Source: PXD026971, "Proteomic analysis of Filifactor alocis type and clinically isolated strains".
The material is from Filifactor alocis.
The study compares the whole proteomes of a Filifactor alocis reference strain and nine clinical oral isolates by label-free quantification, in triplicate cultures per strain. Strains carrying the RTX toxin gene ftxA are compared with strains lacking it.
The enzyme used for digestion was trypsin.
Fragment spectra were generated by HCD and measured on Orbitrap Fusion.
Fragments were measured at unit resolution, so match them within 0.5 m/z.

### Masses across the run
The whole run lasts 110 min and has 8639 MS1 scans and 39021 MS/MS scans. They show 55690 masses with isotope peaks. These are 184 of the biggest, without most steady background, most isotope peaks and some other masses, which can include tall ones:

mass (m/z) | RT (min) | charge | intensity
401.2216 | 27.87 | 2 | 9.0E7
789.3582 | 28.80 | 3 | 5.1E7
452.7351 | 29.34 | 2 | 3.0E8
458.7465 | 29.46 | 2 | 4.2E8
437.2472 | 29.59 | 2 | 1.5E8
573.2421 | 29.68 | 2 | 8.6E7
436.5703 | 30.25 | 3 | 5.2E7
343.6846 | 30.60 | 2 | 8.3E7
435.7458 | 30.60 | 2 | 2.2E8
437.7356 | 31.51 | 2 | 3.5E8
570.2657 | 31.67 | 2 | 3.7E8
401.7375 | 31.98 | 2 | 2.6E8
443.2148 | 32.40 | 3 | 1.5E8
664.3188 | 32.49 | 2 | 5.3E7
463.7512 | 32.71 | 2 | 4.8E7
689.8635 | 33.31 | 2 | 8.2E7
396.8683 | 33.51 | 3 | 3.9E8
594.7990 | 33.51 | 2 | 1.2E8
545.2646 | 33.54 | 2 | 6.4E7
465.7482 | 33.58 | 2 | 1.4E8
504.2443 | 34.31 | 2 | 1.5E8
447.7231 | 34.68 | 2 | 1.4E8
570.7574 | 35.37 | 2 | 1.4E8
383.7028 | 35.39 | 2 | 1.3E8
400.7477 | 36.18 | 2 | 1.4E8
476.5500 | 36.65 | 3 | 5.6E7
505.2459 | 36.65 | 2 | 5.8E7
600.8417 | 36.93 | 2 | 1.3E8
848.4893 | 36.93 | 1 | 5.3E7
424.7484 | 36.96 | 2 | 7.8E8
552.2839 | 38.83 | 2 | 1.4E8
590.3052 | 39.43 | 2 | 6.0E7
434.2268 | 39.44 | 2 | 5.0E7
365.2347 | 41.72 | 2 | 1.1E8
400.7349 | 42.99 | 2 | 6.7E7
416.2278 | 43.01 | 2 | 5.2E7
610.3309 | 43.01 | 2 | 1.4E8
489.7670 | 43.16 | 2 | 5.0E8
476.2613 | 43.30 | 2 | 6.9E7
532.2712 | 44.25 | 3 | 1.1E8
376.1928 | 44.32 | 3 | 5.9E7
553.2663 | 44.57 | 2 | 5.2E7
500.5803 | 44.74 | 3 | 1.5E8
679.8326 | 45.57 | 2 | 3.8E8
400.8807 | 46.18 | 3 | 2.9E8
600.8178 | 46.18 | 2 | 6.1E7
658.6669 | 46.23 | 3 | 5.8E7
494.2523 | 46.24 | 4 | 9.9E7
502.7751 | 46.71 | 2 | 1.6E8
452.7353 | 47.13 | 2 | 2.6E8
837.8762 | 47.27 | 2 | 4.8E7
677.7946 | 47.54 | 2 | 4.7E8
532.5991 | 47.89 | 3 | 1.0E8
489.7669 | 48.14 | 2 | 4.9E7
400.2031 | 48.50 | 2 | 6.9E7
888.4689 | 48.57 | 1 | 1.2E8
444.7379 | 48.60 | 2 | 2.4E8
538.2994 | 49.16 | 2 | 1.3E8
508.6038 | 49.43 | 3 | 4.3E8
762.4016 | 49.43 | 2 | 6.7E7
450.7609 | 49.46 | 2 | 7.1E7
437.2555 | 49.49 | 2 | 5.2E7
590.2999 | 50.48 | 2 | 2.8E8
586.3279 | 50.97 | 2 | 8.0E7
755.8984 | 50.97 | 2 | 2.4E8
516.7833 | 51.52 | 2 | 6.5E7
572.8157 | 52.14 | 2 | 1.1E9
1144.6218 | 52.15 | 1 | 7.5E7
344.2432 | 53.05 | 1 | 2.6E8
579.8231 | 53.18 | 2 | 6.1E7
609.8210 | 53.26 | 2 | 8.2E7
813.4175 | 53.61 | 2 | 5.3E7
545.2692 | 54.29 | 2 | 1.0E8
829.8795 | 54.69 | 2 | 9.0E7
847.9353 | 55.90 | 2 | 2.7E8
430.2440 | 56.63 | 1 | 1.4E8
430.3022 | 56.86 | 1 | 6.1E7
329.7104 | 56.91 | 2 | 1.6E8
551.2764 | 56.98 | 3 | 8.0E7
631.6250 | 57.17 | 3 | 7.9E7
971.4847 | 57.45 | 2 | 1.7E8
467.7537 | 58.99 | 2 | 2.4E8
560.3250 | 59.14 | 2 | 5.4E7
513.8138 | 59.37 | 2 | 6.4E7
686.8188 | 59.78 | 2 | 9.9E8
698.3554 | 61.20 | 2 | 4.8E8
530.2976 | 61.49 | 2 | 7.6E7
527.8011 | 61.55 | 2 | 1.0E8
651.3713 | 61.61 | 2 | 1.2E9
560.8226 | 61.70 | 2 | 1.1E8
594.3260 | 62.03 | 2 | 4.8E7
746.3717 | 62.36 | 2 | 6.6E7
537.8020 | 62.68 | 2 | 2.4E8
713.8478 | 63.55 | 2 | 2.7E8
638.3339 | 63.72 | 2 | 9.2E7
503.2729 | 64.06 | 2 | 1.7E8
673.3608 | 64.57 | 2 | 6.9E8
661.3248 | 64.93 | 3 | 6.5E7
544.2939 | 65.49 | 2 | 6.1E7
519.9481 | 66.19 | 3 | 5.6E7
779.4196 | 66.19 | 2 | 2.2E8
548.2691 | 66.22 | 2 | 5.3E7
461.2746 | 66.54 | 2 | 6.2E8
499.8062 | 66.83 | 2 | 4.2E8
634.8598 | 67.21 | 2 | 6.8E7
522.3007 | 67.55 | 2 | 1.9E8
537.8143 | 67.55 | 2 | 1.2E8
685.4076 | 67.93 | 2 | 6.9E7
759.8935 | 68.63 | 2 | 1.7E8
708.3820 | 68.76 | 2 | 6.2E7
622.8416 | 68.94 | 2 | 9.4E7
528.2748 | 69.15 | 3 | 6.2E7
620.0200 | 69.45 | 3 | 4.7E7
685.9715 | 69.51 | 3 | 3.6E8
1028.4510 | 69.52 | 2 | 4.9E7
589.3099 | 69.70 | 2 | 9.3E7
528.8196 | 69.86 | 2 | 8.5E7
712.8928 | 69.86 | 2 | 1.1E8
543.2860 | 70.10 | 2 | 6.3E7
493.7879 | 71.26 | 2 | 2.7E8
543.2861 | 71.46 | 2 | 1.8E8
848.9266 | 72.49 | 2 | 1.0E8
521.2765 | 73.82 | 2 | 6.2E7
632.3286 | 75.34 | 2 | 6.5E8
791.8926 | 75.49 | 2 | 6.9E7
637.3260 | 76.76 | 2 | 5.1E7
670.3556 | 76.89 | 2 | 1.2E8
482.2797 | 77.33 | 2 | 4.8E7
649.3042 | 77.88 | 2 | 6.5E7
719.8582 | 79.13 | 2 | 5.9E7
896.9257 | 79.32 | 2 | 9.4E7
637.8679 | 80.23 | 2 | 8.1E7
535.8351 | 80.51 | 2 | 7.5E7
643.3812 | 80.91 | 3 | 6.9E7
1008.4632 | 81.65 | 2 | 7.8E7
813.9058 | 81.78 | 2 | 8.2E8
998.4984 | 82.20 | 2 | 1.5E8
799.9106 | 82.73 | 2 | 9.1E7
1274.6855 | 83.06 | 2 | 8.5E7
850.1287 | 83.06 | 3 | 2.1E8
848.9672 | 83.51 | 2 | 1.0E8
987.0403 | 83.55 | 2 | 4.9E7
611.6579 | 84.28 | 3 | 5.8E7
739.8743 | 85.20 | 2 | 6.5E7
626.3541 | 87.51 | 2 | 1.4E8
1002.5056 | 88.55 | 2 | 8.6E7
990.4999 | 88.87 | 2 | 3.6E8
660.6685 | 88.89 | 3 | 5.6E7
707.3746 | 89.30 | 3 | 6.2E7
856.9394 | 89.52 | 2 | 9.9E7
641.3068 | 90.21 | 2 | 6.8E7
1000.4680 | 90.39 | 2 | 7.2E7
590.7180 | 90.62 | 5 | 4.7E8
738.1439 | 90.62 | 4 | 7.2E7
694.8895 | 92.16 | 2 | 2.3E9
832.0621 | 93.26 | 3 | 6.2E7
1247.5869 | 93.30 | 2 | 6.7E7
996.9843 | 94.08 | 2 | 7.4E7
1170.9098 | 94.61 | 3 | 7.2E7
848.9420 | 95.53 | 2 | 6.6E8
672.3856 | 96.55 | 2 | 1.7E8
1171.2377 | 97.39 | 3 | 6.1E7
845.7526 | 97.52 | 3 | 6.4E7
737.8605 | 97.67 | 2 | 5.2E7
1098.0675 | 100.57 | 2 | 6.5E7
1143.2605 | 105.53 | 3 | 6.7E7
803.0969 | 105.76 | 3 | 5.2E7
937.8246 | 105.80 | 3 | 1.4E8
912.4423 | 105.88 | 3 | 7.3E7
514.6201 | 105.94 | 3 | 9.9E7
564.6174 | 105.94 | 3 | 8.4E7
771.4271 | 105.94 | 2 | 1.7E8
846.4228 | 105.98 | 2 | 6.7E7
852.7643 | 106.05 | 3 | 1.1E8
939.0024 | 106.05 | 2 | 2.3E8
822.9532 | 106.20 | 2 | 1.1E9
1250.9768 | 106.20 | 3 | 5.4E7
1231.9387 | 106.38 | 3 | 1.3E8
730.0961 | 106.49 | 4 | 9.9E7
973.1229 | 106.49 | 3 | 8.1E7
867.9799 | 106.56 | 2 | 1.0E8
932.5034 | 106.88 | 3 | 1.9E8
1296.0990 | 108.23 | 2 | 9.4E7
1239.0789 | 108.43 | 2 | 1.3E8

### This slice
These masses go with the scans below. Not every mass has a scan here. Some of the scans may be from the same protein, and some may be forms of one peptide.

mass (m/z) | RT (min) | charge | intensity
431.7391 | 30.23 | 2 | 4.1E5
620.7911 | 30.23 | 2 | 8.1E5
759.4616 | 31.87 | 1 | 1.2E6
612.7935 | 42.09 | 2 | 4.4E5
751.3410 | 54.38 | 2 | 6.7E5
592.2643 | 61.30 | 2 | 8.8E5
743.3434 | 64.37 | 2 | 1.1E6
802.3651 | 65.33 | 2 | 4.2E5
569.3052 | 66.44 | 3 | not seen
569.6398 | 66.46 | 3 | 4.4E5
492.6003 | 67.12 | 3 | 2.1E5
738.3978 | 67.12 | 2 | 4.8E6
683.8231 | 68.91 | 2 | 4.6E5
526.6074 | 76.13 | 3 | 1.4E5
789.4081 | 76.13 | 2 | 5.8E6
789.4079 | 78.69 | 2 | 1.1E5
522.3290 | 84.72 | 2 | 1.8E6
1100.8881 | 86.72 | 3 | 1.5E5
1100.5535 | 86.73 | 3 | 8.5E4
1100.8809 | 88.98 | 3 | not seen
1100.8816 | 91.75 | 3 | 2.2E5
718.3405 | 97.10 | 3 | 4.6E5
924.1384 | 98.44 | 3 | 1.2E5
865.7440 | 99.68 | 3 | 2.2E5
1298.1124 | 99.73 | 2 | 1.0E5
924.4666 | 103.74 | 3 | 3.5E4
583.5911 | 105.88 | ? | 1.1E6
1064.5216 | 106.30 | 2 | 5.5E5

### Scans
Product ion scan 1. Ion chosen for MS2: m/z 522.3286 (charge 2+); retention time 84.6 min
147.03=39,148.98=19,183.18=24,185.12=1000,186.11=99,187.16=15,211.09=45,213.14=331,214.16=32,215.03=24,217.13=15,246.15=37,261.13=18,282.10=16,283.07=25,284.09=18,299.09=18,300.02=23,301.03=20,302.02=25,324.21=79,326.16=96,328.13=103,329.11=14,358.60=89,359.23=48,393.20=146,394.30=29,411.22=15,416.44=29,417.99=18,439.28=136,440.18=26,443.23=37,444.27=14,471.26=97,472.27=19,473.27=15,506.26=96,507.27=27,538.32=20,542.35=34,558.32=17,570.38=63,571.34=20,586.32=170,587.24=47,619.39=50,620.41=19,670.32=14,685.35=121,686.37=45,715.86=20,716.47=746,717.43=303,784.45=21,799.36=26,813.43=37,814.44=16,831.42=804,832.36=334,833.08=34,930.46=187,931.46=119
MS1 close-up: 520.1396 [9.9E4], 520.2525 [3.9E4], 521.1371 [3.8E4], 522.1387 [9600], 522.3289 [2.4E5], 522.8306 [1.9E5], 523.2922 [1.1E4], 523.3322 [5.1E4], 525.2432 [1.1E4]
Best hit: IVDPLLFVK
Certainty: 0.99
Source protein: SPFH domain-containing protein (HMPREF0389_01374, D6GTD6)
Explained peaks: 185.12 [a_2] | 831.42 [y_7] | 716.47 [y_6] | 832.36 [y_7 isotope] | 213.14 [b_2] | 717.43 [y_6 isotope] | 930.46 [y_8] | 393.20 [y_3] | 931.46 [y_8 isotope] | 328.13 [b_3] | 506.26 [y_4] | 358.60 [y_6^2+] | 619.39 [y_5] | 147.03 [y_1] | 246.15 [y_2] | 813.43 [y_7-H2O] | 394.30 [y_3 isotope] | 507.27 [y_4 isotope] | 538.32 [b_5] | 620.41 [y_5 isotope]

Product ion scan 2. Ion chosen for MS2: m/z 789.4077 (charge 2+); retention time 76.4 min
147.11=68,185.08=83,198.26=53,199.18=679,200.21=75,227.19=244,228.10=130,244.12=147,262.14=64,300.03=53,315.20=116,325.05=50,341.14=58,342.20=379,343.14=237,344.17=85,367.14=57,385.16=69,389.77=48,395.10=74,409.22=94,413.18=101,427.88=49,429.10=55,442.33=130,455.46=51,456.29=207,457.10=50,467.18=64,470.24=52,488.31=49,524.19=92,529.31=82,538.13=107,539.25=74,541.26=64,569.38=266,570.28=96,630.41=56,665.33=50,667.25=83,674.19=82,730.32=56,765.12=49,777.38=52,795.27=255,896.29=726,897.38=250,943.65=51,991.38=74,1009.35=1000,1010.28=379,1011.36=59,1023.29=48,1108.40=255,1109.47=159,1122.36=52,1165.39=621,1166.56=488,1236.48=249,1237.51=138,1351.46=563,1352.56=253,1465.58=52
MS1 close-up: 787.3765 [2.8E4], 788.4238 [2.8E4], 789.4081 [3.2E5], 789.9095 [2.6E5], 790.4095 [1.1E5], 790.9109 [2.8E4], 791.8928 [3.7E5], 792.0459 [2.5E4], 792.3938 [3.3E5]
Best hit: LLDAGVITQEEFDK
Certainty: 0.99
Source protein: SPFH domain-containing protein (HMPREF0389_01374, D6GTD6)
Explained peaks: 1009.35 [y_8] | 896.29 [y_7] | 199.18 [a_2] | 1165.39 [y_10] | 1351.46 [y_12] | 1166.56 [y_10 isotope] | 342.20 [b_3] | 1010.28 [y_8 isotope] | 569.38 [b_6] | 795.27 [y_6] | 1108.40 [y_9] | 1352.56 [y_12 isotope] | 897.38 [y_7 isotope] | 1236.48 [y_11] | 227.19 [b_2] | 1109.47 [y_9 isotope] | 244.12 [y_2-H2O] | 1237.51 [y_11 isotope] | 538.13 [y_4] | 413.18 [b_4] | 570.28 [b_6 isotope] | 409.22 [y_3] | 667.25 [y_5] | 991.38 [y_8-H2O] | 395.10 [b_4-H2O] | 385.16 [a_4] | 147.11 [y_1] | 541.26 [a_6] | 262.14 [y_2] | 470.24 [b_5] | 777.38 [y_6-H2O] | 325.05 [b_3-NH3] | 665.33 [b_7-NH3] | 1023.29 [b_10-NH3]

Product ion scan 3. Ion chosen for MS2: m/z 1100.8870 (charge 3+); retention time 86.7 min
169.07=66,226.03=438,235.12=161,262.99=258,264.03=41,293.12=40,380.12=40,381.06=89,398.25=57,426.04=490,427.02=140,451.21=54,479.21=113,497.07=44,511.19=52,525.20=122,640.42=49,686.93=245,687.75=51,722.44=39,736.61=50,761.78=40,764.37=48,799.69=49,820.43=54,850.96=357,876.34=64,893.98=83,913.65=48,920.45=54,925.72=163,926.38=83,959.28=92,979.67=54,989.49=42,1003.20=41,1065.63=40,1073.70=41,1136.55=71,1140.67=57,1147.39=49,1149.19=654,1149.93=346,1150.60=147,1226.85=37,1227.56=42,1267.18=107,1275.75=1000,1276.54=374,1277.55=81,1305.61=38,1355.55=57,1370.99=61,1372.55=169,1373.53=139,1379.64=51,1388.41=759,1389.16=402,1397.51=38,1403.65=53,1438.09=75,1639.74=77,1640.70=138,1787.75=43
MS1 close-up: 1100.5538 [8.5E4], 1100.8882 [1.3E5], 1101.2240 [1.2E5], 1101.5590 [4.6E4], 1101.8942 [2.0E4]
Best hit: DFYVPQPGVPATAGIFPAVPQGTNNGRGENTK selected as M+1
Certainty: 0.80
Other possibilities: something else 0.20
Source protein: SPFH domain-containing protein (HMPREF0389_01374, D6GTD6), if the peptide is right
Explained peaks: 1275.75 [y_26^2+] | 1388.41 [y_28^2+] | 1149.19 [y_23^2+] | 426.04 [b_3] | 850.96 [y_26^3+] | 262.99 [b_2] | 686.93 [y_13^2+] | 1372.55 [y_13] | 925.72 [y_28^3+] | 235.12 [a_2] | 427.02 [b_3 isotope] | 1373.53 [y_13 isotope] | 525.20 [b_4] | 381.06 [y_7^2+] | 893.98 [y_17^2+] | 1639.74 [y_16] | 876.34 [a_8] | 1355.55 [y_13-NH3] | 820.43 [y_16^2+] | 1147.39 [y_11] | 989.49 [y_9] | 1227.56 [y_25^2+]

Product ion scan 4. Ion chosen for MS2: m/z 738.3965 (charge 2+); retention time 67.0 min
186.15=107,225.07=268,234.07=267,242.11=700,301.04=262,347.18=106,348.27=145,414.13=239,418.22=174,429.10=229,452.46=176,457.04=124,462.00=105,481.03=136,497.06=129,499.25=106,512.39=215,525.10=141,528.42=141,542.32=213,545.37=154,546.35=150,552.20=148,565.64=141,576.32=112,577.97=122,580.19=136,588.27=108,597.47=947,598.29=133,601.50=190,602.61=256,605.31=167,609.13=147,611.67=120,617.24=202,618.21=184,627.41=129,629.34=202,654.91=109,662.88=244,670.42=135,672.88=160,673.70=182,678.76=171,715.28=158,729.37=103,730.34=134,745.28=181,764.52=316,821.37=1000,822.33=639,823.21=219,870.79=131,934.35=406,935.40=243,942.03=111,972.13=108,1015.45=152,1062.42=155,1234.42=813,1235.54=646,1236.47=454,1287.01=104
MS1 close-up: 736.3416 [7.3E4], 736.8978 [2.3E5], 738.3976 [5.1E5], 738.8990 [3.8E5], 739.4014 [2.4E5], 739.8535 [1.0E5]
Best hit: IQGDQIGFAQALSK
Certainty: 0.99
Source protein: SPFH domain-containing protein (HMPREF0389_01374, D6GTD6)
Explained peaks: 821.37 [y_8] | 1234.42 [y_12] | 242.11 [b_2] | 1235.54 [y_12 isotope] | 822.33 [y_8 isotope] | 934.35 [y_9] | 764.52 [y_7] | 225.07 [b_2-NH3] | 234.07 [y_2] | 935.40 [y_9 isotope] | 414.13 [b_4] | 542.32 [b_5] | 617.24 [y_6] | 418.22 [y_4] | 1062.42 [y_10] | 525.10 [b_5-NH3] | 347.18 [y_3] | 729.37 [p-H2O^2+]

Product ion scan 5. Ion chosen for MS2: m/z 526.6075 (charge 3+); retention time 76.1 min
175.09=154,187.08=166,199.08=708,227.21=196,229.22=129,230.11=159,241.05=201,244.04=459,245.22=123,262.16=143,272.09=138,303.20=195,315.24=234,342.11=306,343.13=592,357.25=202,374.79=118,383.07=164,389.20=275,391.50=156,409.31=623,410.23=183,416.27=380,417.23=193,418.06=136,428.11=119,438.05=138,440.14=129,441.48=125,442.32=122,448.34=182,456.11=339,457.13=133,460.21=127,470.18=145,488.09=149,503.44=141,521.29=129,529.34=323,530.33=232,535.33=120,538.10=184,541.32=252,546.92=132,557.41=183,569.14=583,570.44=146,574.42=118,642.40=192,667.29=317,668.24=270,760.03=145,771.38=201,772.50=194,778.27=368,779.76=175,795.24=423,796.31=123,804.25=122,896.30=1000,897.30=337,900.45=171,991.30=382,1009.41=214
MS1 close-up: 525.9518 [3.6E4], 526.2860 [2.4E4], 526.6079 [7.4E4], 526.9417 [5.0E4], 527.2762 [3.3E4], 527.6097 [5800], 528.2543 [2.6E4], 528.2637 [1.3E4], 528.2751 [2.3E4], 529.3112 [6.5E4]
Same neutral mass as scan 2, at another charge and at about the same time. Recurring here: scan 2's b_6, y_2, y_3, y_4, y_5, y_6, y_7 and y_8.
Best hit: LLDAGVITQEEFDK
Certainty: 0.99
Source protein: SPFH domain-containing protein (HMPREF0389_01374, D6GTD6)
Explained peaks: 896.30 [y_7] | 199.08 [a_2] | 409.31 [y_3] | 569.14 [b_6] | 795.24 [y_6] | 456.11 [b_9^2+] | 897.30 [y_7 isotope] | 667.29 [y_5] | 342.11 [b_3] | 1009.41 [y_8] | 227.21 [b_2] | 538.10 [y_4] | 410.23 [y_3 isotope] | 470.18 [b_5] | 262.16 [y_2] | 796.31 [y_6 isotope]

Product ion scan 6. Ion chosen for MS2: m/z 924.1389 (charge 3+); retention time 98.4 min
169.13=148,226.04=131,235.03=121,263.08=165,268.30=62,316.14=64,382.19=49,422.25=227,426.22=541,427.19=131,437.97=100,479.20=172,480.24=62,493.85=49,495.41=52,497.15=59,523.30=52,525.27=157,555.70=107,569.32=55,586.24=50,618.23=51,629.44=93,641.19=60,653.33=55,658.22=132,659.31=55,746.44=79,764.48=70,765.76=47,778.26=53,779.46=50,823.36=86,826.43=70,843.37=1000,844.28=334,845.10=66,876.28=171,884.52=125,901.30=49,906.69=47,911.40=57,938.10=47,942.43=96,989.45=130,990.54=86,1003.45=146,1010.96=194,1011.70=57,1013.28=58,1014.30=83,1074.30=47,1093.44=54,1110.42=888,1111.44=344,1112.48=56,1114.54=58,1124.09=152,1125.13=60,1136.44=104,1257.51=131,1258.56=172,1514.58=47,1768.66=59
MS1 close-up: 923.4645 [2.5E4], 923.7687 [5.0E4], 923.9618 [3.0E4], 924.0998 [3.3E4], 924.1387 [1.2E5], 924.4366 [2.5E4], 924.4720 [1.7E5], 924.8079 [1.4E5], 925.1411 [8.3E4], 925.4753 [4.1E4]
Best hit: DFYVPQPGVPATAGIFPAVPQGTNNGR
Certainty: 0.90
Source protein: SPFH domain-containing protein (HMPREF0389_01374, D6GTD6)
Explained peaks: 843.37 [y_8] | 1110.42 [y_11] | 426.22 [b_3] | 1111.44 [y_11 isotope] | 844.28 [y_8 isotope] | 422.25 [y_8^2+] | 1010.96 [y_21^2+] | 876.28 [a_8 or y_18-NH3^2+] | 263.08 [b_2] | 525.27 [b_4] | 1124.09 [y_23^2+] | 1003.45 [b_9] | 1257.51 [y_12] | 427.19 [b_3 isotope] | 884.52 [y_18^2+] | 235.03 [a_2] | 555.70 [y_11^2+] | 942.43 [y_9] | 629.44 [y_12^2+] | 746.44 [y_7] | 826.43 [y_8-NH3] | 497.15 [a_4] | 1114.54 [y_23-H2O^2+] | 1093.44 [y_11-NH3] | 618.23 [y_6]

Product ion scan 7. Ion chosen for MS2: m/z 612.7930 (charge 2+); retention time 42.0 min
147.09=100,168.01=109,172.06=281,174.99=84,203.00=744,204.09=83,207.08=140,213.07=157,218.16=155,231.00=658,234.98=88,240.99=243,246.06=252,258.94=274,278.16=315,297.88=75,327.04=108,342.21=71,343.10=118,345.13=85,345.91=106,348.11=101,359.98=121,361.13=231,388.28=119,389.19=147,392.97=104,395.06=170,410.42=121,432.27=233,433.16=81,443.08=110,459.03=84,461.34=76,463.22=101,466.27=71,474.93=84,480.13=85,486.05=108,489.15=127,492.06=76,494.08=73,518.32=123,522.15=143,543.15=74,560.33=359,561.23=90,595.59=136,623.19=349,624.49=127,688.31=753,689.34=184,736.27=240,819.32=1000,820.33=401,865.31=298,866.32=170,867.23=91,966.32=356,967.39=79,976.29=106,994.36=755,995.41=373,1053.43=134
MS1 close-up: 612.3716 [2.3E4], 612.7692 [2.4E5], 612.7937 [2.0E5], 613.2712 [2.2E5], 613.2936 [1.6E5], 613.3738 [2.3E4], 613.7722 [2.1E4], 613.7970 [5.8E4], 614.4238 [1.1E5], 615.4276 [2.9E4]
Best hit: GNSFMQQSVAR
Certainty: 0.99
Source protein: SPFH domain-containing protein (HMPREF0389_01374, D6GTD6)
Explained peaks: 819.32 [y_7] | 688.31 [y_6] | 231.00 [a_3] | 820.33 [y_7 isotope] | 560.33 [y_5] | 966.32 [y_8] | 172.06 [b_2] | 258.94 [b_3] | 246.06 [y_2] | 240.99 [b_3-H2O] | 432.27 [y_4] | 689.34 [y_6 isotope] | 389.19 [b_4-NH3] | 1053.43 [y_9] | 410.42 [y_7^2+] | 561.23 [y_5 isotope] | 345.13 [y_3] | 174.99 [y_1] | 433.16 [y_4 isotope] | 967.39 [y_8 isotope] | 543.15 [y_5-NH3]

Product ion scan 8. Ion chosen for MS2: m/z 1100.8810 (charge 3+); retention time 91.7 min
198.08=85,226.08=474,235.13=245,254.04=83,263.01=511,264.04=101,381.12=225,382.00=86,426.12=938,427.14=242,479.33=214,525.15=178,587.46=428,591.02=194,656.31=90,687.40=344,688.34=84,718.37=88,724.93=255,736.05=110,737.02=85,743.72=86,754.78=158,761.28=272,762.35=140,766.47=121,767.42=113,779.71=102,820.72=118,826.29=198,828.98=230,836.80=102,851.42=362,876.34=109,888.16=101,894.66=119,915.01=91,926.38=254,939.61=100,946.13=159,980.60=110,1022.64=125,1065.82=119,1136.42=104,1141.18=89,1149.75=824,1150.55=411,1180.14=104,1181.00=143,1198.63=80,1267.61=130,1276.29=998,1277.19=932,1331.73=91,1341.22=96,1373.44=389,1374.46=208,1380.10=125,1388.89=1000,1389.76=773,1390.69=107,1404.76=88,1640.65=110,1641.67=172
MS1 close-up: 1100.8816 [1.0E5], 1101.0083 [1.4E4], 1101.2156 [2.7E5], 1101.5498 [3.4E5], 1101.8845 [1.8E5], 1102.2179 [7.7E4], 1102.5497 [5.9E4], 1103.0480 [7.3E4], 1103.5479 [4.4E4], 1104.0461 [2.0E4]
Compared with scan 6, this peptide measures about 530.23 Da heavier. Recurring here: scan 6's b_2, b_3 and b_4. Moved by the same mass, divided by the ion's charge: scan 6's y_8 to 1373.44 (y_13 here), y_8^2+ to 687.40 (y_13^2+ here), y_11 to 1640.65 (y_16 here), y_11^2+ to 820.72 (y_16^2+ here), y_12^2+ to 894.66 (y_17^2+ here).
Best hit: DFYVPQPGVPATAGIFPAVPQGTNN(deam)GRGENTK
Certainty: 0.80
Other possibilities: something else 0.20
Source protein: SPFH domain-containing protein (HMPREF0389_01374, D6GTD6), if the peptide is right
Explained peaks: 1388.89 [y_28^2+] | 1276.29 [y_26^2+] | 426.12 [b_3] | 1149.75 [y_23^2+] | 263.01 [b_2] | 1373.44 [y_13] | 851.42 [y_26^3+] | 687.40 [y_13^2+] | 761.28 [y_7] | 926.38 [y_28^3+] | 427.14 [b_3 isotope] | 381.12 [y_7^2+] | 1374.46 [y_13 isotope] | 525.15 [b_4] | 762.35 [y_7 isotope] | 894.66 [y_17^2+] | 1065.82 [y_21^2+] | 820.72 [y_16^2+] | 1640.65 [y_16] | 876.34 [y_8] | 915.01 [b_18^2+]

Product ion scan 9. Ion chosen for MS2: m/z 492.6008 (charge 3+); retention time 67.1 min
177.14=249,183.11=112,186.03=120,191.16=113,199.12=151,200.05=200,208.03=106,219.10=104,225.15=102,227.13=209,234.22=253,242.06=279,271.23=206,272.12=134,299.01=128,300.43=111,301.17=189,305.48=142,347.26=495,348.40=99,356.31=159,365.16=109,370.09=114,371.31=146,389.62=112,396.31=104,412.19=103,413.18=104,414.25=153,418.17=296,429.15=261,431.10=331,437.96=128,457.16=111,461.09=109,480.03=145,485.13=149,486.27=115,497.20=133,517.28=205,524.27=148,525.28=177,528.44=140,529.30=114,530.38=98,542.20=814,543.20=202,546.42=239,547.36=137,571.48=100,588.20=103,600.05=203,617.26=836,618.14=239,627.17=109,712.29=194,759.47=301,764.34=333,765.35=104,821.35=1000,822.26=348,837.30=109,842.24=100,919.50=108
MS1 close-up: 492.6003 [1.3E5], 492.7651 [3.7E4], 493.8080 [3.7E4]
Same neutral mass as scan 4, at another charge and at about the same time. The peaks in common include scan 4's b_2, b_5, y_2, y_3, y_4, y_6, y_7 and y_8.
Best hit: IQGDQIGFAQALSK
Certainty: 0.99
Source protein: SPFH domain-containing protein (HMPREF0389_01374, D6GTD6)
Explained peaks: 821.35 [y_8] | 617.26 [y_6] | 542.20 [b_5] | 347.26 [y_3] | 822.26 [y_8 isotope] | 764.34 [y_7] | 418.17 [y_4] | 242.06 [b_2] | 234.22 [y_2] | 618.14 [y_6 isotope] | 543.20 [b_5 isotope] | 712.29 [b_7] | 299.01 [b_3] | 765.35 [y_7 isotope]

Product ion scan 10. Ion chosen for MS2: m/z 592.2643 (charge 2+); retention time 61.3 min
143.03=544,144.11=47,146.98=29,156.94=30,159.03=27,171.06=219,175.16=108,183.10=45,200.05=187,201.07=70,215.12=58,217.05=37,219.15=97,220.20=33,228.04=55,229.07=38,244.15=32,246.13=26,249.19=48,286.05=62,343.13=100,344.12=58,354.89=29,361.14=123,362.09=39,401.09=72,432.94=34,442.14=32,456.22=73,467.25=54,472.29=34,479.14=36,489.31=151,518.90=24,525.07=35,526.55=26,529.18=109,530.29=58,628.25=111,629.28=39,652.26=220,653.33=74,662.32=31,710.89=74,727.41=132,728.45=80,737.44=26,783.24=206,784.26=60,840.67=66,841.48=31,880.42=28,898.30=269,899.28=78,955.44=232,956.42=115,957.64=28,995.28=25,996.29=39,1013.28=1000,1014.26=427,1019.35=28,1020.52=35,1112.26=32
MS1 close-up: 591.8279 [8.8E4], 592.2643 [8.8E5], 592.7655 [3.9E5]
Best hit: AVDDMYQWR
Certainty: 0.99
Source protein: SPFH domain-containing protein (HMPREF0389_01374, D6GTD6)
Explained peaks: 1013.28 [y_7] | 143.03 [a_2] | 1014.26 [y_7 isotope] | 898.30 [y_6] | 652.26 [y_4] | 171.06 [b_2] | 783.24 [y_5] | 489.31 [y_3] | 361.14 [y_2] | 175.16 [y_1] | 343.13 [y_2-H2O] | 899.28 [y_6 isotope] | 653.33 [y_4 isotope] | 401.09 [b_4] | 286.05 [b_3] | 784.26 [y_5 isotope] | 996.29 [y_7-NH3] | 362.09 [y_2 isotope] | 880.42 [y_6-H2O] | 159.03 [immonium W] | 995.28 [y_7-H2O]

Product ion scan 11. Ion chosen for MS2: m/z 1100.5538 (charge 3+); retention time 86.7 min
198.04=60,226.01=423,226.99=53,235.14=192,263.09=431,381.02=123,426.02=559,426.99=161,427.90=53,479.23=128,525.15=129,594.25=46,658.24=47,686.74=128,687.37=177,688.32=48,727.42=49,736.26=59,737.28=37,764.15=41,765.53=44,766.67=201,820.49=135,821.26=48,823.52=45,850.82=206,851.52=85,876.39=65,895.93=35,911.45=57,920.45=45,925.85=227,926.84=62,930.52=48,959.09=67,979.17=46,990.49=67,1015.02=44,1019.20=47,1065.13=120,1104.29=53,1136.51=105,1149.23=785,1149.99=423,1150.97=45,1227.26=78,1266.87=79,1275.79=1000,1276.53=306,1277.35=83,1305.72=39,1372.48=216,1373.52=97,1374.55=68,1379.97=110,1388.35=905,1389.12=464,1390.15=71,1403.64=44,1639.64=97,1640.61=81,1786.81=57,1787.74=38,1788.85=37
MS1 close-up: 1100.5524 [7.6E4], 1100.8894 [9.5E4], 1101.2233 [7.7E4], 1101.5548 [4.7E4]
Relative to scan 6, this peptide measures about 529.24 Da heavier. Shared peaks include that scan's b_2, b_3 and b_4. Shifted by that mass, divided by the ion's charge: scan 6's y_8 to 1372.48 (y_13 here), y_8^2+ to 686.74 (y_13^2+ here), y_11 to 1639.64 (y_16 here), y_11^2+ to 820.49 (y_16^2+ here), y_12 to 1786.81 (y_17 here).
Best hit: DFYVPQPGVPATAGIFPAVPQGTNNGRGENTK
Certainty: 0.90
Source protein: SPFH domain-containing protein (HMPREF0389_01374, D6GTD6)
Explained peaks: 1275.79 [y_26^2+] | 1388.35 [y_28^2+] | 1149.23 [y_23^2+] | 426.02 [b_3] | 263.09 [b_2] | 925.85 [y_28^3+] | 1372.48 [y_13] | 850.82 [y_26^3+] | 766.67 [y_23^3+] | 235.14 [a_2] | 426.99 [b_3 isotope] | 820.49 [y_16^2+] | 525.15 [b_4] | 686.74 [y_13^2+] | 381.02 [y_7^2+] | 1065.13 [y_21^2+] | 1639.64 [y_16] | 1373.52 [y_13 isotope] | 1640.61 [y_16 isotope] | 1227.26 [y_25^2+] | 876.39 [a_8] | 736.26 [y_14^2+] | 1786.81 [y_17] | 979.17 [y_19^2+] | 594.25 [a_5] | 1787.74 [y_17 isotope]

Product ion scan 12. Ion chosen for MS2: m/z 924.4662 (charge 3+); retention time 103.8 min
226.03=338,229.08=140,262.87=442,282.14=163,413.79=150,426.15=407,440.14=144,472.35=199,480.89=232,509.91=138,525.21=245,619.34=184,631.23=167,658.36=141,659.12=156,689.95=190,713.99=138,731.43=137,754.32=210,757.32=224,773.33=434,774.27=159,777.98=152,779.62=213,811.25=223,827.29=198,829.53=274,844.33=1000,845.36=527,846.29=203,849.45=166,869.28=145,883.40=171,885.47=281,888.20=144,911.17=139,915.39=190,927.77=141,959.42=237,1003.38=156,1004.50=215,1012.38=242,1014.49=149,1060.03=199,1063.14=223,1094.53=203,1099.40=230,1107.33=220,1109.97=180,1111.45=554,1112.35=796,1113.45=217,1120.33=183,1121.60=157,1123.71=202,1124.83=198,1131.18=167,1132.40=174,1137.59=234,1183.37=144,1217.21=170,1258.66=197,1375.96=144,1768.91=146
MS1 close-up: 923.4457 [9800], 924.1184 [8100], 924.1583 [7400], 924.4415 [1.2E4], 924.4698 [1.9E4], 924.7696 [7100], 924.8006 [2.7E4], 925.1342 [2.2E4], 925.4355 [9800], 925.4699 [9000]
Relative to scan 6, this peptide measures about 0.98 Da heavier. The peaks in common include scan 6's b_3, b_4 and b_9.
Best hit: DFYVPQPGVPATAGIFPAVPQGTNN(deam)GR
Certainty: 0.70
Other possibilities: DFYVPQPGVPATAGIFPAVPQGTN(deam)NGR 0.15
Positional isomers that this scan does not fully resolve.
Source protein: SPFH domain-containing protein (HMPREF0389_01374, D6GTD6)
Explained peaks for the first candidate: 844.33 [y_8] | 1111.45 [y_11] | 845.36 [y_8 isotope] | 262.87 [b_2 or b_4^2+] | 426.15 [b_3] | 525.21 [b_4] | 757.32 [b_15^2+] | 1094.53 [y_11-NH3] | 472.35 [y_9^2+] | 827.29 [y_8-NH3 or y_17-H2O^2+] | 1258.66 [y_12] | 915.39 [b_18^2+] | 619.34 [y_6] | 1003.38 [b_9] | 1014.49 [y_10] | 1768.91 [y_18]

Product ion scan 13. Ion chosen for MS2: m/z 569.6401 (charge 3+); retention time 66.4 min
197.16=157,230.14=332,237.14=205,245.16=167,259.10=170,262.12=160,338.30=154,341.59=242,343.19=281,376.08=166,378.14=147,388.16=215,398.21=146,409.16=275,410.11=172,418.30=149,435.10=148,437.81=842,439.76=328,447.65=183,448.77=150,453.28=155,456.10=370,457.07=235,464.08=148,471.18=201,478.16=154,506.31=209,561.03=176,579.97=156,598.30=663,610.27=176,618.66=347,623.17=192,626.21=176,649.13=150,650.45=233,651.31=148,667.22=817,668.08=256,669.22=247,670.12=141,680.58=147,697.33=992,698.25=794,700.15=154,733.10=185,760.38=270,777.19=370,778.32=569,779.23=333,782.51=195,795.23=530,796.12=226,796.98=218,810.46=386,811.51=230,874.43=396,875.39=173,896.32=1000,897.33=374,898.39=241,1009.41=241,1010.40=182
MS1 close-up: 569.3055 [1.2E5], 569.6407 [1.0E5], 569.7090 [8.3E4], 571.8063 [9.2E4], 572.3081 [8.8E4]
Best hit: KLLDAGVITQEEFDK selected as M+1
Certainty: 0.99
Source protein: SPFH domain-containing protein (HMPREF0389_01374, D6GTD6)
Explained peaks: 896.32 [y_7] | 697.33 [b_7] | 667.22 [y_5] | 598.30 [b_6] | 795.23 [y_6] | 810.46 [b_8] | 897.33 [y_7 isotope] | 456.10 [b_9^2+] | 618.66 [y_11^2+] | 409.16 [y_3] | 668.08 [y_5 isotope] | 1009.41 [y_8] | 811.51 [b_8 isotope] | 796.12 [y_6 isotope] | 733.10 [y_13^2+] | 1010.40 [y_8 isotope] | 262.12 [y_2] | 398.21 [y_6^2+]

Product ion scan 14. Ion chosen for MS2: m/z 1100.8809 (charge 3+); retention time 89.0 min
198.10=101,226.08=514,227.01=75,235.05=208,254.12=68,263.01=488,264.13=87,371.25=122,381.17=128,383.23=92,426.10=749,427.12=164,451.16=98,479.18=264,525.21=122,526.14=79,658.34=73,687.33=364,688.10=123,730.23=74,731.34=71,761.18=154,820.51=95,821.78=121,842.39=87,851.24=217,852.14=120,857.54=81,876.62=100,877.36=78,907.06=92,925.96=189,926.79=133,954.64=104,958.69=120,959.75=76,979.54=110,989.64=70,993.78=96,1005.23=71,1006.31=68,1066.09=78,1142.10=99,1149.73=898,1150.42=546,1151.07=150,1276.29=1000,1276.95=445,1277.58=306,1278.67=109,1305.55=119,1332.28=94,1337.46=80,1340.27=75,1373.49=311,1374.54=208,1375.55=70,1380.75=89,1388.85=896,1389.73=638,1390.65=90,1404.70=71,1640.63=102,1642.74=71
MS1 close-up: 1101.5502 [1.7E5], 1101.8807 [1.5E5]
Relative to scan 11, the neutral mass is about 0.98 Da heavier. Shared peaks include scan 11's b_2, b_3, b_4, y_7^2+, y_19^2+ and y_26^3+.
Best hit: DFYVPQPGVPATAGIFPAVPQGTNN(deam)GRGENTK
Certainty: 0.80
Other possibilities: something else 0.20
Source protein: SPFH domain-containing protein (HMPREF0389_01374, D6GTD6), if the peptide is right
Explained peaks: 1276.29 [y_26^2+ or y_12] | 1149.73 [y_23^2+] | 1388.85 [y_28^2+] | 426.10 [b_3] | 263.01 [b_2] | 687.33 [y_13^2+ or y_6-NH3] | 1373.49 [y_13] | 851.24 [y_26^3+] | 235.05 [a_2] | 1374.54 [y_13 isotope] | 427.12 [b_3 isotope] | 761.18 [y_7] | 381.17 [y_7^2+] | 525.21 [b_4] | 821.78 [b_16-H2O^2+] | 979.54 [y_19^2+] | 1640.63 [y_16] | 1340.27 [y_27^2+] | 1642.74 [b_16-H2O]

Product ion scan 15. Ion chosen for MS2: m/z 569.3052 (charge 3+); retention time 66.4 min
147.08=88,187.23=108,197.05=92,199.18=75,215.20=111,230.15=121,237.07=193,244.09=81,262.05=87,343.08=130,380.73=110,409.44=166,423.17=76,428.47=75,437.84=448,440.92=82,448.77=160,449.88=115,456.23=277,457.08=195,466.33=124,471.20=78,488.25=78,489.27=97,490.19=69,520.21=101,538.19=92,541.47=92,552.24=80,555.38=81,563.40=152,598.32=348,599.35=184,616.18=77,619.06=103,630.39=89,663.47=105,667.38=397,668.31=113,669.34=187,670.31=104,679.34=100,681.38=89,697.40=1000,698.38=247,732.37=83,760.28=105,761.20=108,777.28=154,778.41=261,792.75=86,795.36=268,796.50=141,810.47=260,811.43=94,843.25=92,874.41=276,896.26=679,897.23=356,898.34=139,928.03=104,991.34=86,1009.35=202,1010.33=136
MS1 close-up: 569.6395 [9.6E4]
Relative to scan 2, the neutral mass is about 128.09 Da heavier. The peaks in common include scan 2's y_1, y_2, y_4, y_5, y_6, y_7 and y_8. Shifted by that mass: that scan's b_4 to 541.47 (b_5 here), b_5 to 598.32 (b_6 here), b_6 to 697.40 (b_7 here).
Best hit: KLLDAGVITQEEFDK
Certainty: 0.99
Source protein: SPFH domain-containing protein (HMPREF0389_01374, D6GTD6)
Explained peaks: 697.40 [b_7] | 896.26 [y_7] | 667.38 [y_5] | 897.23 [y_7 isotope] | 598.32 [b_6] | 456.23 [b_9^2+] | 795.36 [y_6] | 810.47 [b_8] | 698.38 [b_7 isotope] | 1009.35 [y_8] | 448.77 [y_7^2+] | 777.28 [y_6-H2O] | 563.40 [p-H2O^3+] | 796.50 [y_6 isotope] | 1010.33 [y_8 isotope] | 668.31 [y_5 isotope] | 619.06 [y_11^2+] | 520.21 [b_10^2+ or y_4-H2O] | 811.43 [b_8 isotope] | 538.19 [y_4] | 541.47 [b_5] | 147.08 [y_1] | 262.05 [y_2] | 244.09 [y_2-H2O]

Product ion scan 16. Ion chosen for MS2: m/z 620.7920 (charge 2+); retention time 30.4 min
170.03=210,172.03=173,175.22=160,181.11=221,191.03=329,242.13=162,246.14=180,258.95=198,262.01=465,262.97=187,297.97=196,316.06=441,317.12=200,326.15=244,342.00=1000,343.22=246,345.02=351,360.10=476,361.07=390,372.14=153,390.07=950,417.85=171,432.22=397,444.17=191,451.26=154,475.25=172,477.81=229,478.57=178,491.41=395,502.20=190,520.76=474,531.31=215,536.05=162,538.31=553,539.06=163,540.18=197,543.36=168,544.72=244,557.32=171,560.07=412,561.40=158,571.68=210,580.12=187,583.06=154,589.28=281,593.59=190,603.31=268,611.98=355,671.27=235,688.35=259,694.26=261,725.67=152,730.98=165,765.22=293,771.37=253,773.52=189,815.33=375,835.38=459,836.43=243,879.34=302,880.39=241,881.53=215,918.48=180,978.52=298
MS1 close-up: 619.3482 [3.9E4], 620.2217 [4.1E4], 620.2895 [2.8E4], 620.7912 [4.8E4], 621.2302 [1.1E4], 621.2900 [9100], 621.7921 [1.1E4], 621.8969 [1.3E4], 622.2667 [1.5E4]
Against scan 7, this peptide measures about 16.00 Da heavier. Recurring here: scan 7's b_2, b_3, y_1, y_2, y_4 and y_6. Moved by the same mass: scan 7's y_7 to 835.38.
Best hit: GNSFM(ox)QQSVAR
Certainty: 0.99
Source protein: SPFH domain-containing protein (HMPREF0389_01374, D6GTD6)
Explained peaks: 835.38 [y_7] | 432.22 [y_4] | 611.98 [p-H2O^2+] | 345.02 [y_3 or y_6^2+] | 879.34 [b_8-NH3] | 688.35 [y_6] | 836.43 [y_7 isotope] | 671.27 [y_6-NH3] | 258.95 [b_3] | 246.14 [y_2] | 172.03 [b_2] | 242.13 [b_3-NH3] | 175.22 [y_1]

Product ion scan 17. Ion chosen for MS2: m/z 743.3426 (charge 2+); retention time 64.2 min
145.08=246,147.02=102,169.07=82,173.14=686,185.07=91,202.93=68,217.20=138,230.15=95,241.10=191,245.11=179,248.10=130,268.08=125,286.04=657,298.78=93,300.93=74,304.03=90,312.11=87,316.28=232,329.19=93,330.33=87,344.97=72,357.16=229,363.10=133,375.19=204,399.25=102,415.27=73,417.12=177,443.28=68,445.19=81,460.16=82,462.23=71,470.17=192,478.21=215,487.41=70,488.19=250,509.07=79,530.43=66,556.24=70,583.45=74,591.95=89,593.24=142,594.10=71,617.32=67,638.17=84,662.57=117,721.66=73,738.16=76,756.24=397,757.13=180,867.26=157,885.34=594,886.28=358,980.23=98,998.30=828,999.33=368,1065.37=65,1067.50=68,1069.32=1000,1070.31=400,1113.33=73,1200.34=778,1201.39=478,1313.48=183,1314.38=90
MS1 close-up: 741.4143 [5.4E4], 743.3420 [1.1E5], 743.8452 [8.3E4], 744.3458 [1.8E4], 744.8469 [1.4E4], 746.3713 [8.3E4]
Best hit: TAIMAIEYDDDTK
Certainty: 0.99
Source protein: SPFH domain-containing protein (HMPREF0389_01374, D6GTD6)
Explained peaks: 1069.32 [y_9] | 998.30 [y_8] | 1200.34 [y_10] | 173.14 [b_2] | 286.04 [b_3] | 885.34 [y_7] | 1201.39 [y_10 isotope] | 1070.31 [y_9 isotope] | 756.24 [y_6] | 999.33 [y_8 isotope] | 886.28 [y_7 isotope] | 488.19 [b_5] | 145.08 [a_2] | 478.21 [y_4] | 470.17 [b_5-H2O] | 1313.48 [y_11] | 757.13 [y_6 isotope] | 417.12 [b_4] | 867.26 [y_7-H2O] | 593.24 [y_5] | 363.10 [y_3] | 248.10 [y_2] | 268.08 [b_3-H2O] | 147.02 [y_1] | 399.25 [b_4-H2O] | 230.15 [y_2-H2O] | 1314.38 [y_11 isotope] | 460.16 [a_5 or y_4-H2O] | 738.16 [y_6-H2O] | 583.45 [b_6-H2O] | 344.97 [y_3-H2O] | 594.10 [y_5 isotope] | 443.28 [y_7^2+]

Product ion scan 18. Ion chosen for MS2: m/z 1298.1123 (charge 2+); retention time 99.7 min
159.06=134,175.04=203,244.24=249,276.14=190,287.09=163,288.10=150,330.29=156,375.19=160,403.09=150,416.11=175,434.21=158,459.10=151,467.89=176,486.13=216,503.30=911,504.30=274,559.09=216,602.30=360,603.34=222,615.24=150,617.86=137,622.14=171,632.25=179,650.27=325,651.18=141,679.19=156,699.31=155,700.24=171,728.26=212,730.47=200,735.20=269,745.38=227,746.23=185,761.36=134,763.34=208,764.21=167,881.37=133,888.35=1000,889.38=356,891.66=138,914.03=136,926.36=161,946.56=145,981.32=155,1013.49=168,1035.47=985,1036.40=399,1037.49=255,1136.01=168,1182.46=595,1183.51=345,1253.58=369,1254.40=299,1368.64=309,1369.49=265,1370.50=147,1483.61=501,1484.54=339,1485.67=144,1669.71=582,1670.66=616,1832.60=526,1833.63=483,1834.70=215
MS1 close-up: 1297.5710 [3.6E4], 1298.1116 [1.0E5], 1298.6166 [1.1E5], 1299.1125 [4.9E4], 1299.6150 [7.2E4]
Best hit: FGTQSEIYWDDAFFGTQVGAVTR
Certainty: 0.99
Source protein: SPFH domain-containing protein (HMPREF0389_01374, D6GTD6)
Explained peaks: 888.35 [y_9] | 1035.47 [y_10] | 503.30 [y_5] | 1670.66 [y_15 isotope] | 1182.46 [y_11] | 1669.71 [y_15] | 1832.60 [y_16] | 1483.61 [y_14] | 1833.63 [y_16 isotope] | 1036.40 [y_10 isotope] | 1253.58 [y_12] | 602.30 [y_6] | 889.38 [y_9 isotope] | 1183.51 [y_11 isotope] | 1484.54 [y_14 isotope] | 650.27 [b_6] | 1368.64 [y_13] | 1254.40 [y_12 isotope] | 504.30 [y_5 isotope] | 735.20 [a_7] | 1369.49 [y_13 isotope] | 745.38 [b_7-H2O] | 486.13 [y_5-NH3] | 763.34 [b_7] | 175.04 [y_1] | 730.47 [y_7] | 276.14 [y_2] | 632.25 [b_6-H2O] | 416.11 [b_4-H2O] | 622.14 [a_6] | 926.36 [b_8] | 375.19 [y_3] | 434.21 [b_4] | 651.18 [b_6 isotope] | 159.06 [immonium W]

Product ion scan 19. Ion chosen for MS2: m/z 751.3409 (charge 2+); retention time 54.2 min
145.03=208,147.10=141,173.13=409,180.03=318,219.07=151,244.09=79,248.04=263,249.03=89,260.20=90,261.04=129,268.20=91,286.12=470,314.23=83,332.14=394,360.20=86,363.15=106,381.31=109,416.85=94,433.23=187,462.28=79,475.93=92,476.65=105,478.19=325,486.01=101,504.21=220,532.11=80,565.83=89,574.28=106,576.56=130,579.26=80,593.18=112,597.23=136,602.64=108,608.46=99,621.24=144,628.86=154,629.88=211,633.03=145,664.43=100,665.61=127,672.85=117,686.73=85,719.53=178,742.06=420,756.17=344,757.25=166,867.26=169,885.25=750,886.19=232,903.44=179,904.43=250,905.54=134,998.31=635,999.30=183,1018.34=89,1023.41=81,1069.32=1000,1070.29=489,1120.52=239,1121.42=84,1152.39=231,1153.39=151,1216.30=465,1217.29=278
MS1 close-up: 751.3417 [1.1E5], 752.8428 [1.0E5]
Against scan 17, the neutral mass is about 16.00 Da heavier. The peaks in common include scan 17's y_2, y_3, y_4, y_5, y_6, y_7, y_8 and y_9. Shifted by that mass: that scan's b_4 to 433.23, b_5 to 504.21, y_10 to 1216.30.
Best hit: TAIM(ox)AIEYDDDTK
Certainty: 0.99
Source protein: SPFH domain-containing protein (HMPREF0389_01374, D6GTD6)
Explained peaks: 1069.32 [y_9] | 885.25 [y_7] | 998.31 [y_8] | 1070.29 [y_9 isotope] | 286.12 [b_3] | 1216.30 [y_10] | 742.06 [p-H2O^2+] | 173.13 [b_2] | 756.17 [y_6] | 478.19 [y_4] | 1217.29 [y_10 isotope] | 248.04 [y_2] | 886.19 [y_7 isotope] | 504.21 [b_5] | 145.03 [a_2] | 433.23 [b_4] | 999.30 [y_8 isotope] | 867.26 [y_7-H2O] | 757.25 [y_6 isotope] | 147.10 [y_1] | 593.18 [y_5] | 363.15 [y_3] | 486.01 [b_5-H2O] | 268.20 [b_3-H2O]

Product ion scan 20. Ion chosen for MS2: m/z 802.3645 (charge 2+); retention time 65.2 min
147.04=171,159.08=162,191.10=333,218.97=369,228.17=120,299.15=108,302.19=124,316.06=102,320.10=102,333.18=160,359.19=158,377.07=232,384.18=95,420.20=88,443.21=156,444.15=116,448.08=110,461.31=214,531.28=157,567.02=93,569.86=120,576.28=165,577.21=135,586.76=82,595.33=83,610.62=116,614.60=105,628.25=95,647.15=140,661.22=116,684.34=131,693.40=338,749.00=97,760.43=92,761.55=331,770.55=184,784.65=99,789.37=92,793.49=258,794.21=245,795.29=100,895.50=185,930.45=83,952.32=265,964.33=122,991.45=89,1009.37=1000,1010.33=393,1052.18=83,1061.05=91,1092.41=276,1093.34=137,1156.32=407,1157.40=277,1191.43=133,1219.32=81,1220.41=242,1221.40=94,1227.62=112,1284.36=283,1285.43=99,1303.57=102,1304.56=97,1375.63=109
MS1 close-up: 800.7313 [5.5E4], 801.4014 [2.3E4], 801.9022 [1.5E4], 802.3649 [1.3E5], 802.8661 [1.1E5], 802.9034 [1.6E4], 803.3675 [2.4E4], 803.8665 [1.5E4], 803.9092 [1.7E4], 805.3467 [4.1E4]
Best hit: AFTGAM(ox)GGTFADQWK
Certainty: 0.99
Source protein: SPFH domain-containing protein (HMPREF0389_01374, D6GTD6)
Explained peaks: 1009.37 [y_9] | 1156.32 [y_10] | 1010.33 [y_9 isotope] | 218.97 [b_2] | 693.40 [y_13^2+] | 191.10 [a_2] | 1284.36 [y_12] | 1157.40 [y_10 isotope] | 952.32 [y_8] | 793.49 [p-H2O^2+] | 794.21 [y_6] | 377.07 [b_4] | 461.31 [y_3] | 895.50 [y_7] | 147.04 [y_1] | 576.28 [y_4] | 159.08 [immonium W] | 333.18 [y_2] | 359.19 [b_4-H2O] | 443.21 [y_3-H2O] | 647.15 [y_5] | 302.19 [b_3-H2O] | 1227.62 [y_11] | 448.08 [b_5] | 316.06 [y_2-NH3] | 320.10 [b_3] | 795.29 [y_6 isotope] | 1285.43 [y_12 isotope] | 567.02 [a_6] | 991.45 [y_9-H2O] | 420.20 [a_5] | 595.33 [b_6]

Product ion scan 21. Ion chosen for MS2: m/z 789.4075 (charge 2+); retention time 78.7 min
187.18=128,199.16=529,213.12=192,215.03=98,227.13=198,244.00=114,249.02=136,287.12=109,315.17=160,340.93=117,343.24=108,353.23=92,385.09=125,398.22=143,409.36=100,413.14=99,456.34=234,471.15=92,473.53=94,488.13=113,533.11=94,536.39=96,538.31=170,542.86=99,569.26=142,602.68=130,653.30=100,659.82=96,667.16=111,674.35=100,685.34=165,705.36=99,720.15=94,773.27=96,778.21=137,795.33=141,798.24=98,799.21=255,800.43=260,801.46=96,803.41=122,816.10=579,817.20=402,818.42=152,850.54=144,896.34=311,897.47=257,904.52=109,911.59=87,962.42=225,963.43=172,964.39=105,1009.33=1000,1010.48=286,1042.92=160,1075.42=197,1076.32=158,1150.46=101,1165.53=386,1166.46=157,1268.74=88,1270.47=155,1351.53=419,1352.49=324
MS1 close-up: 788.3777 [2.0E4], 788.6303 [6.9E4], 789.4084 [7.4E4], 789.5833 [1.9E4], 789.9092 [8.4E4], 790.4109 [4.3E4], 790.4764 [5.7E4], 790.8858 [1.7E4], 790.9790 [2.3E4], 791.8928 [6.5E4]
Same neutral mass as scan 5, in a different charge state, but 3 min later. Shared peaks include that scan's b_2, b_6, y_4, y_5, y_6, y_7 and y_8.
Best hit: LLDAGVITQEEFDK
Certainty: 0.99
Source protein: SPFH domain-containing protein (HMPREF0389_01374, D6GTD6)
Explained peaks: 1009.33 [y_8] | 199.16 [a_2] | 1351.53 [y_12] | 1165.53 [y_10] | 1352.49 [y_12 isotope] | 896.34 [y_7] | 1010.48 [y_8 isotope] | 227.13 [b_2] | 538.31 [y_4] | 1166.46 [y_10 isotope] | 569.26 [b_6] | 795.33 [y_6] | 667.16 [y_5] | 413.14 [b_4] | 911.59 [b_9]

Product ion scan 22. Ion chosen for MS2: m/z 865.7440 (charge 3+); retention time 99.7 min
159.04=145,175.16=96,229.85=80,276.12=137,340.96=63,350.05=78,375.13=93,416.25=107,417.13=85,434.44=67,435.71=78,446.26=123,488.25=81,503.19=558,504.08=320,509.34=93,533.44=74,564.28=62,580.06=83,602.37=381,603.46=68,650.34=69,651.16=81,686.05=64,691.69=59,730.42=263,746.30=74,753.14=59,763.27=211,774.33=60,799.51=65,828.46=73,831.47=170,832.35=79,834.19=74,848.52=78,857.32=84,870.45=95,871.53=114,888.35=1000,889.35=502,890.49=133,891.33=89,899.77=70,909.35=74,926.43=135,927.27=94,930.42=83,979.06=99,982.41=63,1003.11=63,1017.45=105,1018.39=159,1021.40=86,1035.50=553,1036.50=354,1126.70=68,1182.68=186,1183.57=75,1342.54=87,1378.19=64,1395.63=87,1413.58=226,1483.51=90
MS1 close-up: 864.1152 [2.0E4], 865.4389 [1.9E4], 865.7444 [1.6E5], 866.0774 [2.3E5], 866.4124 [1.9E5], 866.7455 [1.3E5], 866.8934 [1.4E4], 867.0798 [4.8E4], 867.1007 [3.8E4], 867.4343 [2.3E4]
The same neutral mass as scan 18, in a different charge state and at about the same time. Recurring here: scan 18's y_2, y_3, y_5, y_6, y_7, y_9, y_10 and y_11.
Best hit: FGTQSEIYWDDAFFGTQVGAVTR
Certainty: 0.99
Source protein: SPFH domain-containing protein (HMPREF0389_01374, D6GTD6)
Explained peaks: 888.35 [y_9] | 503.19 [y_5] | 1035.50 [y_10] | 889.35 [y_9 isotope] | 602.37 [y_6] | 1036.50 [y_10 isotope] | 730.42 [y_7] | 1413.58 [b_12] | 763.27 [b_7] | 1182.68 [y_11] | 831.47 [y_8] | 159.04 [immonium W] | 276.12 [y_2] | 926.43 [b_8] | 446.26 [y_4] | 871.53 [y_9-NH3] | 416.25 [y_8^2+ or b_4-H2O] | 1017.45 [y_10-H2O] | 175.16 [y_1] | 870.45 [y_9-H2O] | 927.27 [b_8 isotope] | 375.13 [y_3] | 1395.63 [b_12-H2O] | 1342.54 [b_11] | 832.35 [y_8 isotope] | 1183.57 [y_11 isotope] | 909.35 [b_8-NH3] | 746.30 [b_7-NH3] | 650.34 [b_6] | 603.46 [y_6 isotope]

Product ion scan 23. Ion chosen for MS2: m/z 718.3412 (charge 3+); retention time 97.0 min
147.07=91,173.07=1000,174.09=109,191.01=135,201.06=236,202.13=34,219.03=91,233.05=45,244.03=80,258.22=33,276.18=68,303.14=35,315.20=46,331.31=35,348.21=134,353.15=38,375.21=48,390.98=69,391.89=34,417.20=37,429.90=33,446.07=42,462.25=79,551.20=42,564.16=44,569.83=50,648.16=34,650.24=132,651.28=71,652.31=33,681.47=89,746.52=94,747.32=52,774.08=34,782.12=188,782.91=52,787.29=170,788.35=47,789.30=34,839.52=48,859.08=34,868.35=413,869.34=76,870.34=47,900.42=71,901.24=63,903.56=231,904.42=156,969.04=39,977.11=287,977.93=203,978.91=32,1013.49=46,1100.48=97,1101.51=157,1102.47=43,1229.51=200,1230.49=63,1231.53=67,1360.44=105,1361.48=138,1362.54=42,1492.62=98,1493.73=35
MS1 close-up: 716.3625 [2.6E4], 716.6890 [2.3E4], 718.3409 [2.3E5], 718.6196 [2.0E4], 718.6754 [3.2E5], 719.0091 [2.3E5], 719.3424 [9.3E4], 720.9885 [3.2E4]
Best hit: SIFAGDAMMESLLHSTWEK
Certainty: 0.99
Source protein: SPFH domain-containing protein (HMPREF0389_01374, D6GTD6)
Explained peaks: 173.07 [a_2] | 868.35 [y_15^2+] | 977.11 [y_17^2+] | 201.06 [b_2] | 903.56 [y_16^2+] | 1229.51 [y_10] | 782.12 [y_13^2+] | 787.29 [y_6] | 348.21 [b_3] | 650.24 [y_5] | 1360.44 [y_11] | 1100.48 [y_9] | 746.52 [y_12^2+] | 147.07 [y_1] | 462.25 [y_3] | 651.28 [y_5 isotope] | 900.42 [y_7] | 276.18 [y_2] | 1230.49 [y_10 isotope] | 839.52 [y_14^2+] | 788.35 [y_6 isotope] | 1013.49 [y_8] | 551.20 [y_9^2+]

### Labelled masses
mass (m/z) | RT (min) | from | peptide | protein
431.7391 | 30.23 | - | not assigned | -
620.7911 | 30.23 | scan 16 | GNSFM(ox)QQSVAR | SPFH domain-containing protein (D6GTD6)
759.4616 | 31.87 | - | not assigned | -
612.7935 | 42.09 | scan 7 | GNSFMQQSVAR | SPFH domain-containing protein (D6GTD6)
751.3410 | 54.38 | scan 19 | TAIM(ox)AIEYDDDTK | SPFH domain-containing protein (D6GTD6)
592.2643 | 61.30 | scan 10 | AVDDMYQWR | SPFH domain-containing protein (D6GTD6)
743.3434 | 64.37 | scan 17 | TAIMAIEYDDDTK | SPFH domain-containing protein (D6GTD6)
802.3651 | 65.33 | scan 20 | AFTGAM(ox)GGTFADQWK | SPFH domain-containing protein (D6GTD6)
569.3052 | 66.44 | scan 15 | KLLDAGVITQEEFDK | SPFH domain-containing protein (D6GTD6)
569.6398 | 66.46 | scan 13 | KLLDAGVITQEEFDK selected as M+1 | SPFH domain-containing protein (D6GTD6)
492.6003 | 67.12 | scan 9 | IQGDQIGFAQALSK | SPFH domain-containing protein (D6GTD6)
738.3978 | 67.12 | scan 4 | IQGDQIGFAQALSK | SPFH domain-containing protein (D6GTD6)
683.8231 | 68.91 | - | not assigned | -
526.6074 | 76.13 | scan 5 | LLDAGVITQEEFDK | SPFH domain-containing protein (D6GTD6)
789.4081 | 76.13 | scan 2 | LLDAGVITQEEFDK | SPFH domain-containing protein (D6GTD6)
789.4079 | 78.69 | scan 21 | LLDAGVITQEEFDK | SPFH domain-containing protein (D6GTD6)
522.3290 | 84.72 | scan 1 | IVDPLLFVK | SPFH domain-containing protein (D6GTD6)
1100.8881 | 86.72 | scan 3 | DFYVPQPGVPATAGIFPAVPQGTNNGRGENTK selected as M+1 (uncertain) | SPFH domain-containing protein (D6GTD6), if the peptide is right
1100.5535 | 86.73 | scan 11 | DFYVPQPGVPATAGIFPAVPQGTNNGRGENTK | SPFH domain-containing protein (D6GTD6)
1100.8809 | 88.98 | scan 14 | DFYVPQPGVPATAGIFPAVPQGTNN(deam)GRGENTK (uncertain) | SPFH domain-containing protein (D6GTD6), if the peptide is right
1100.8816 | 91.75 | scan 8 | DFYVPQPGVPATAGIFPAVPQGTNN(deam)GRGENTK (uncertain) | SPFH domain-containing protein (D6GTD6), if the peptide is right
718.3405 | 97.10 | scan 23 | SIFAGDAMMESLLHSTWEK | SPFH domain-containing protein (D6GTD6)
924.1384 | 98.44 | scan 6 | DFYVPQPGVPATAGIFPAVPQGTNNGR | SPFH domain-containing protein (D6GTD6)
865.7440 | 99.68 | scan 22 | FGTQSEIYWDDAFFGTQVGAVTR | SPFH domain-containing protein (D6GTD6)
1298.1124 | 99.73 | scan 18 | FGTQSEIYWDDAFFGTQVGAVTR | SPFH domain-containing protein (D6GTD6)
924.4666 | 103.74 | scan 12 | DFYVPQPGVPATAGIFPAVPQGTNN(deam)GR (site uncertain) | SPFH domain-containing protein (D6GTD6)
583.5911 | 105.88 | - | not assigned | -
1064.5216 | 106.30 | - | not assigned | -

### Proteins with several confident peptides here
- Scans 1, 2, 4, 5, 6, 7, 9, 10, 11, 12, 13, 15, 16, 17, 18, 19, 20, 21, 22 and 23: 12 peptides of SPFH domain-containing protein (HMPREF0389_01374, D6GTD6). These scans cover residues 6-52, 101-119, 145-167, 174-182, 238-260, 270-282, 299-309 and 425-439 of its 447 residues. Scans 3, 8 and 14 may belong here too.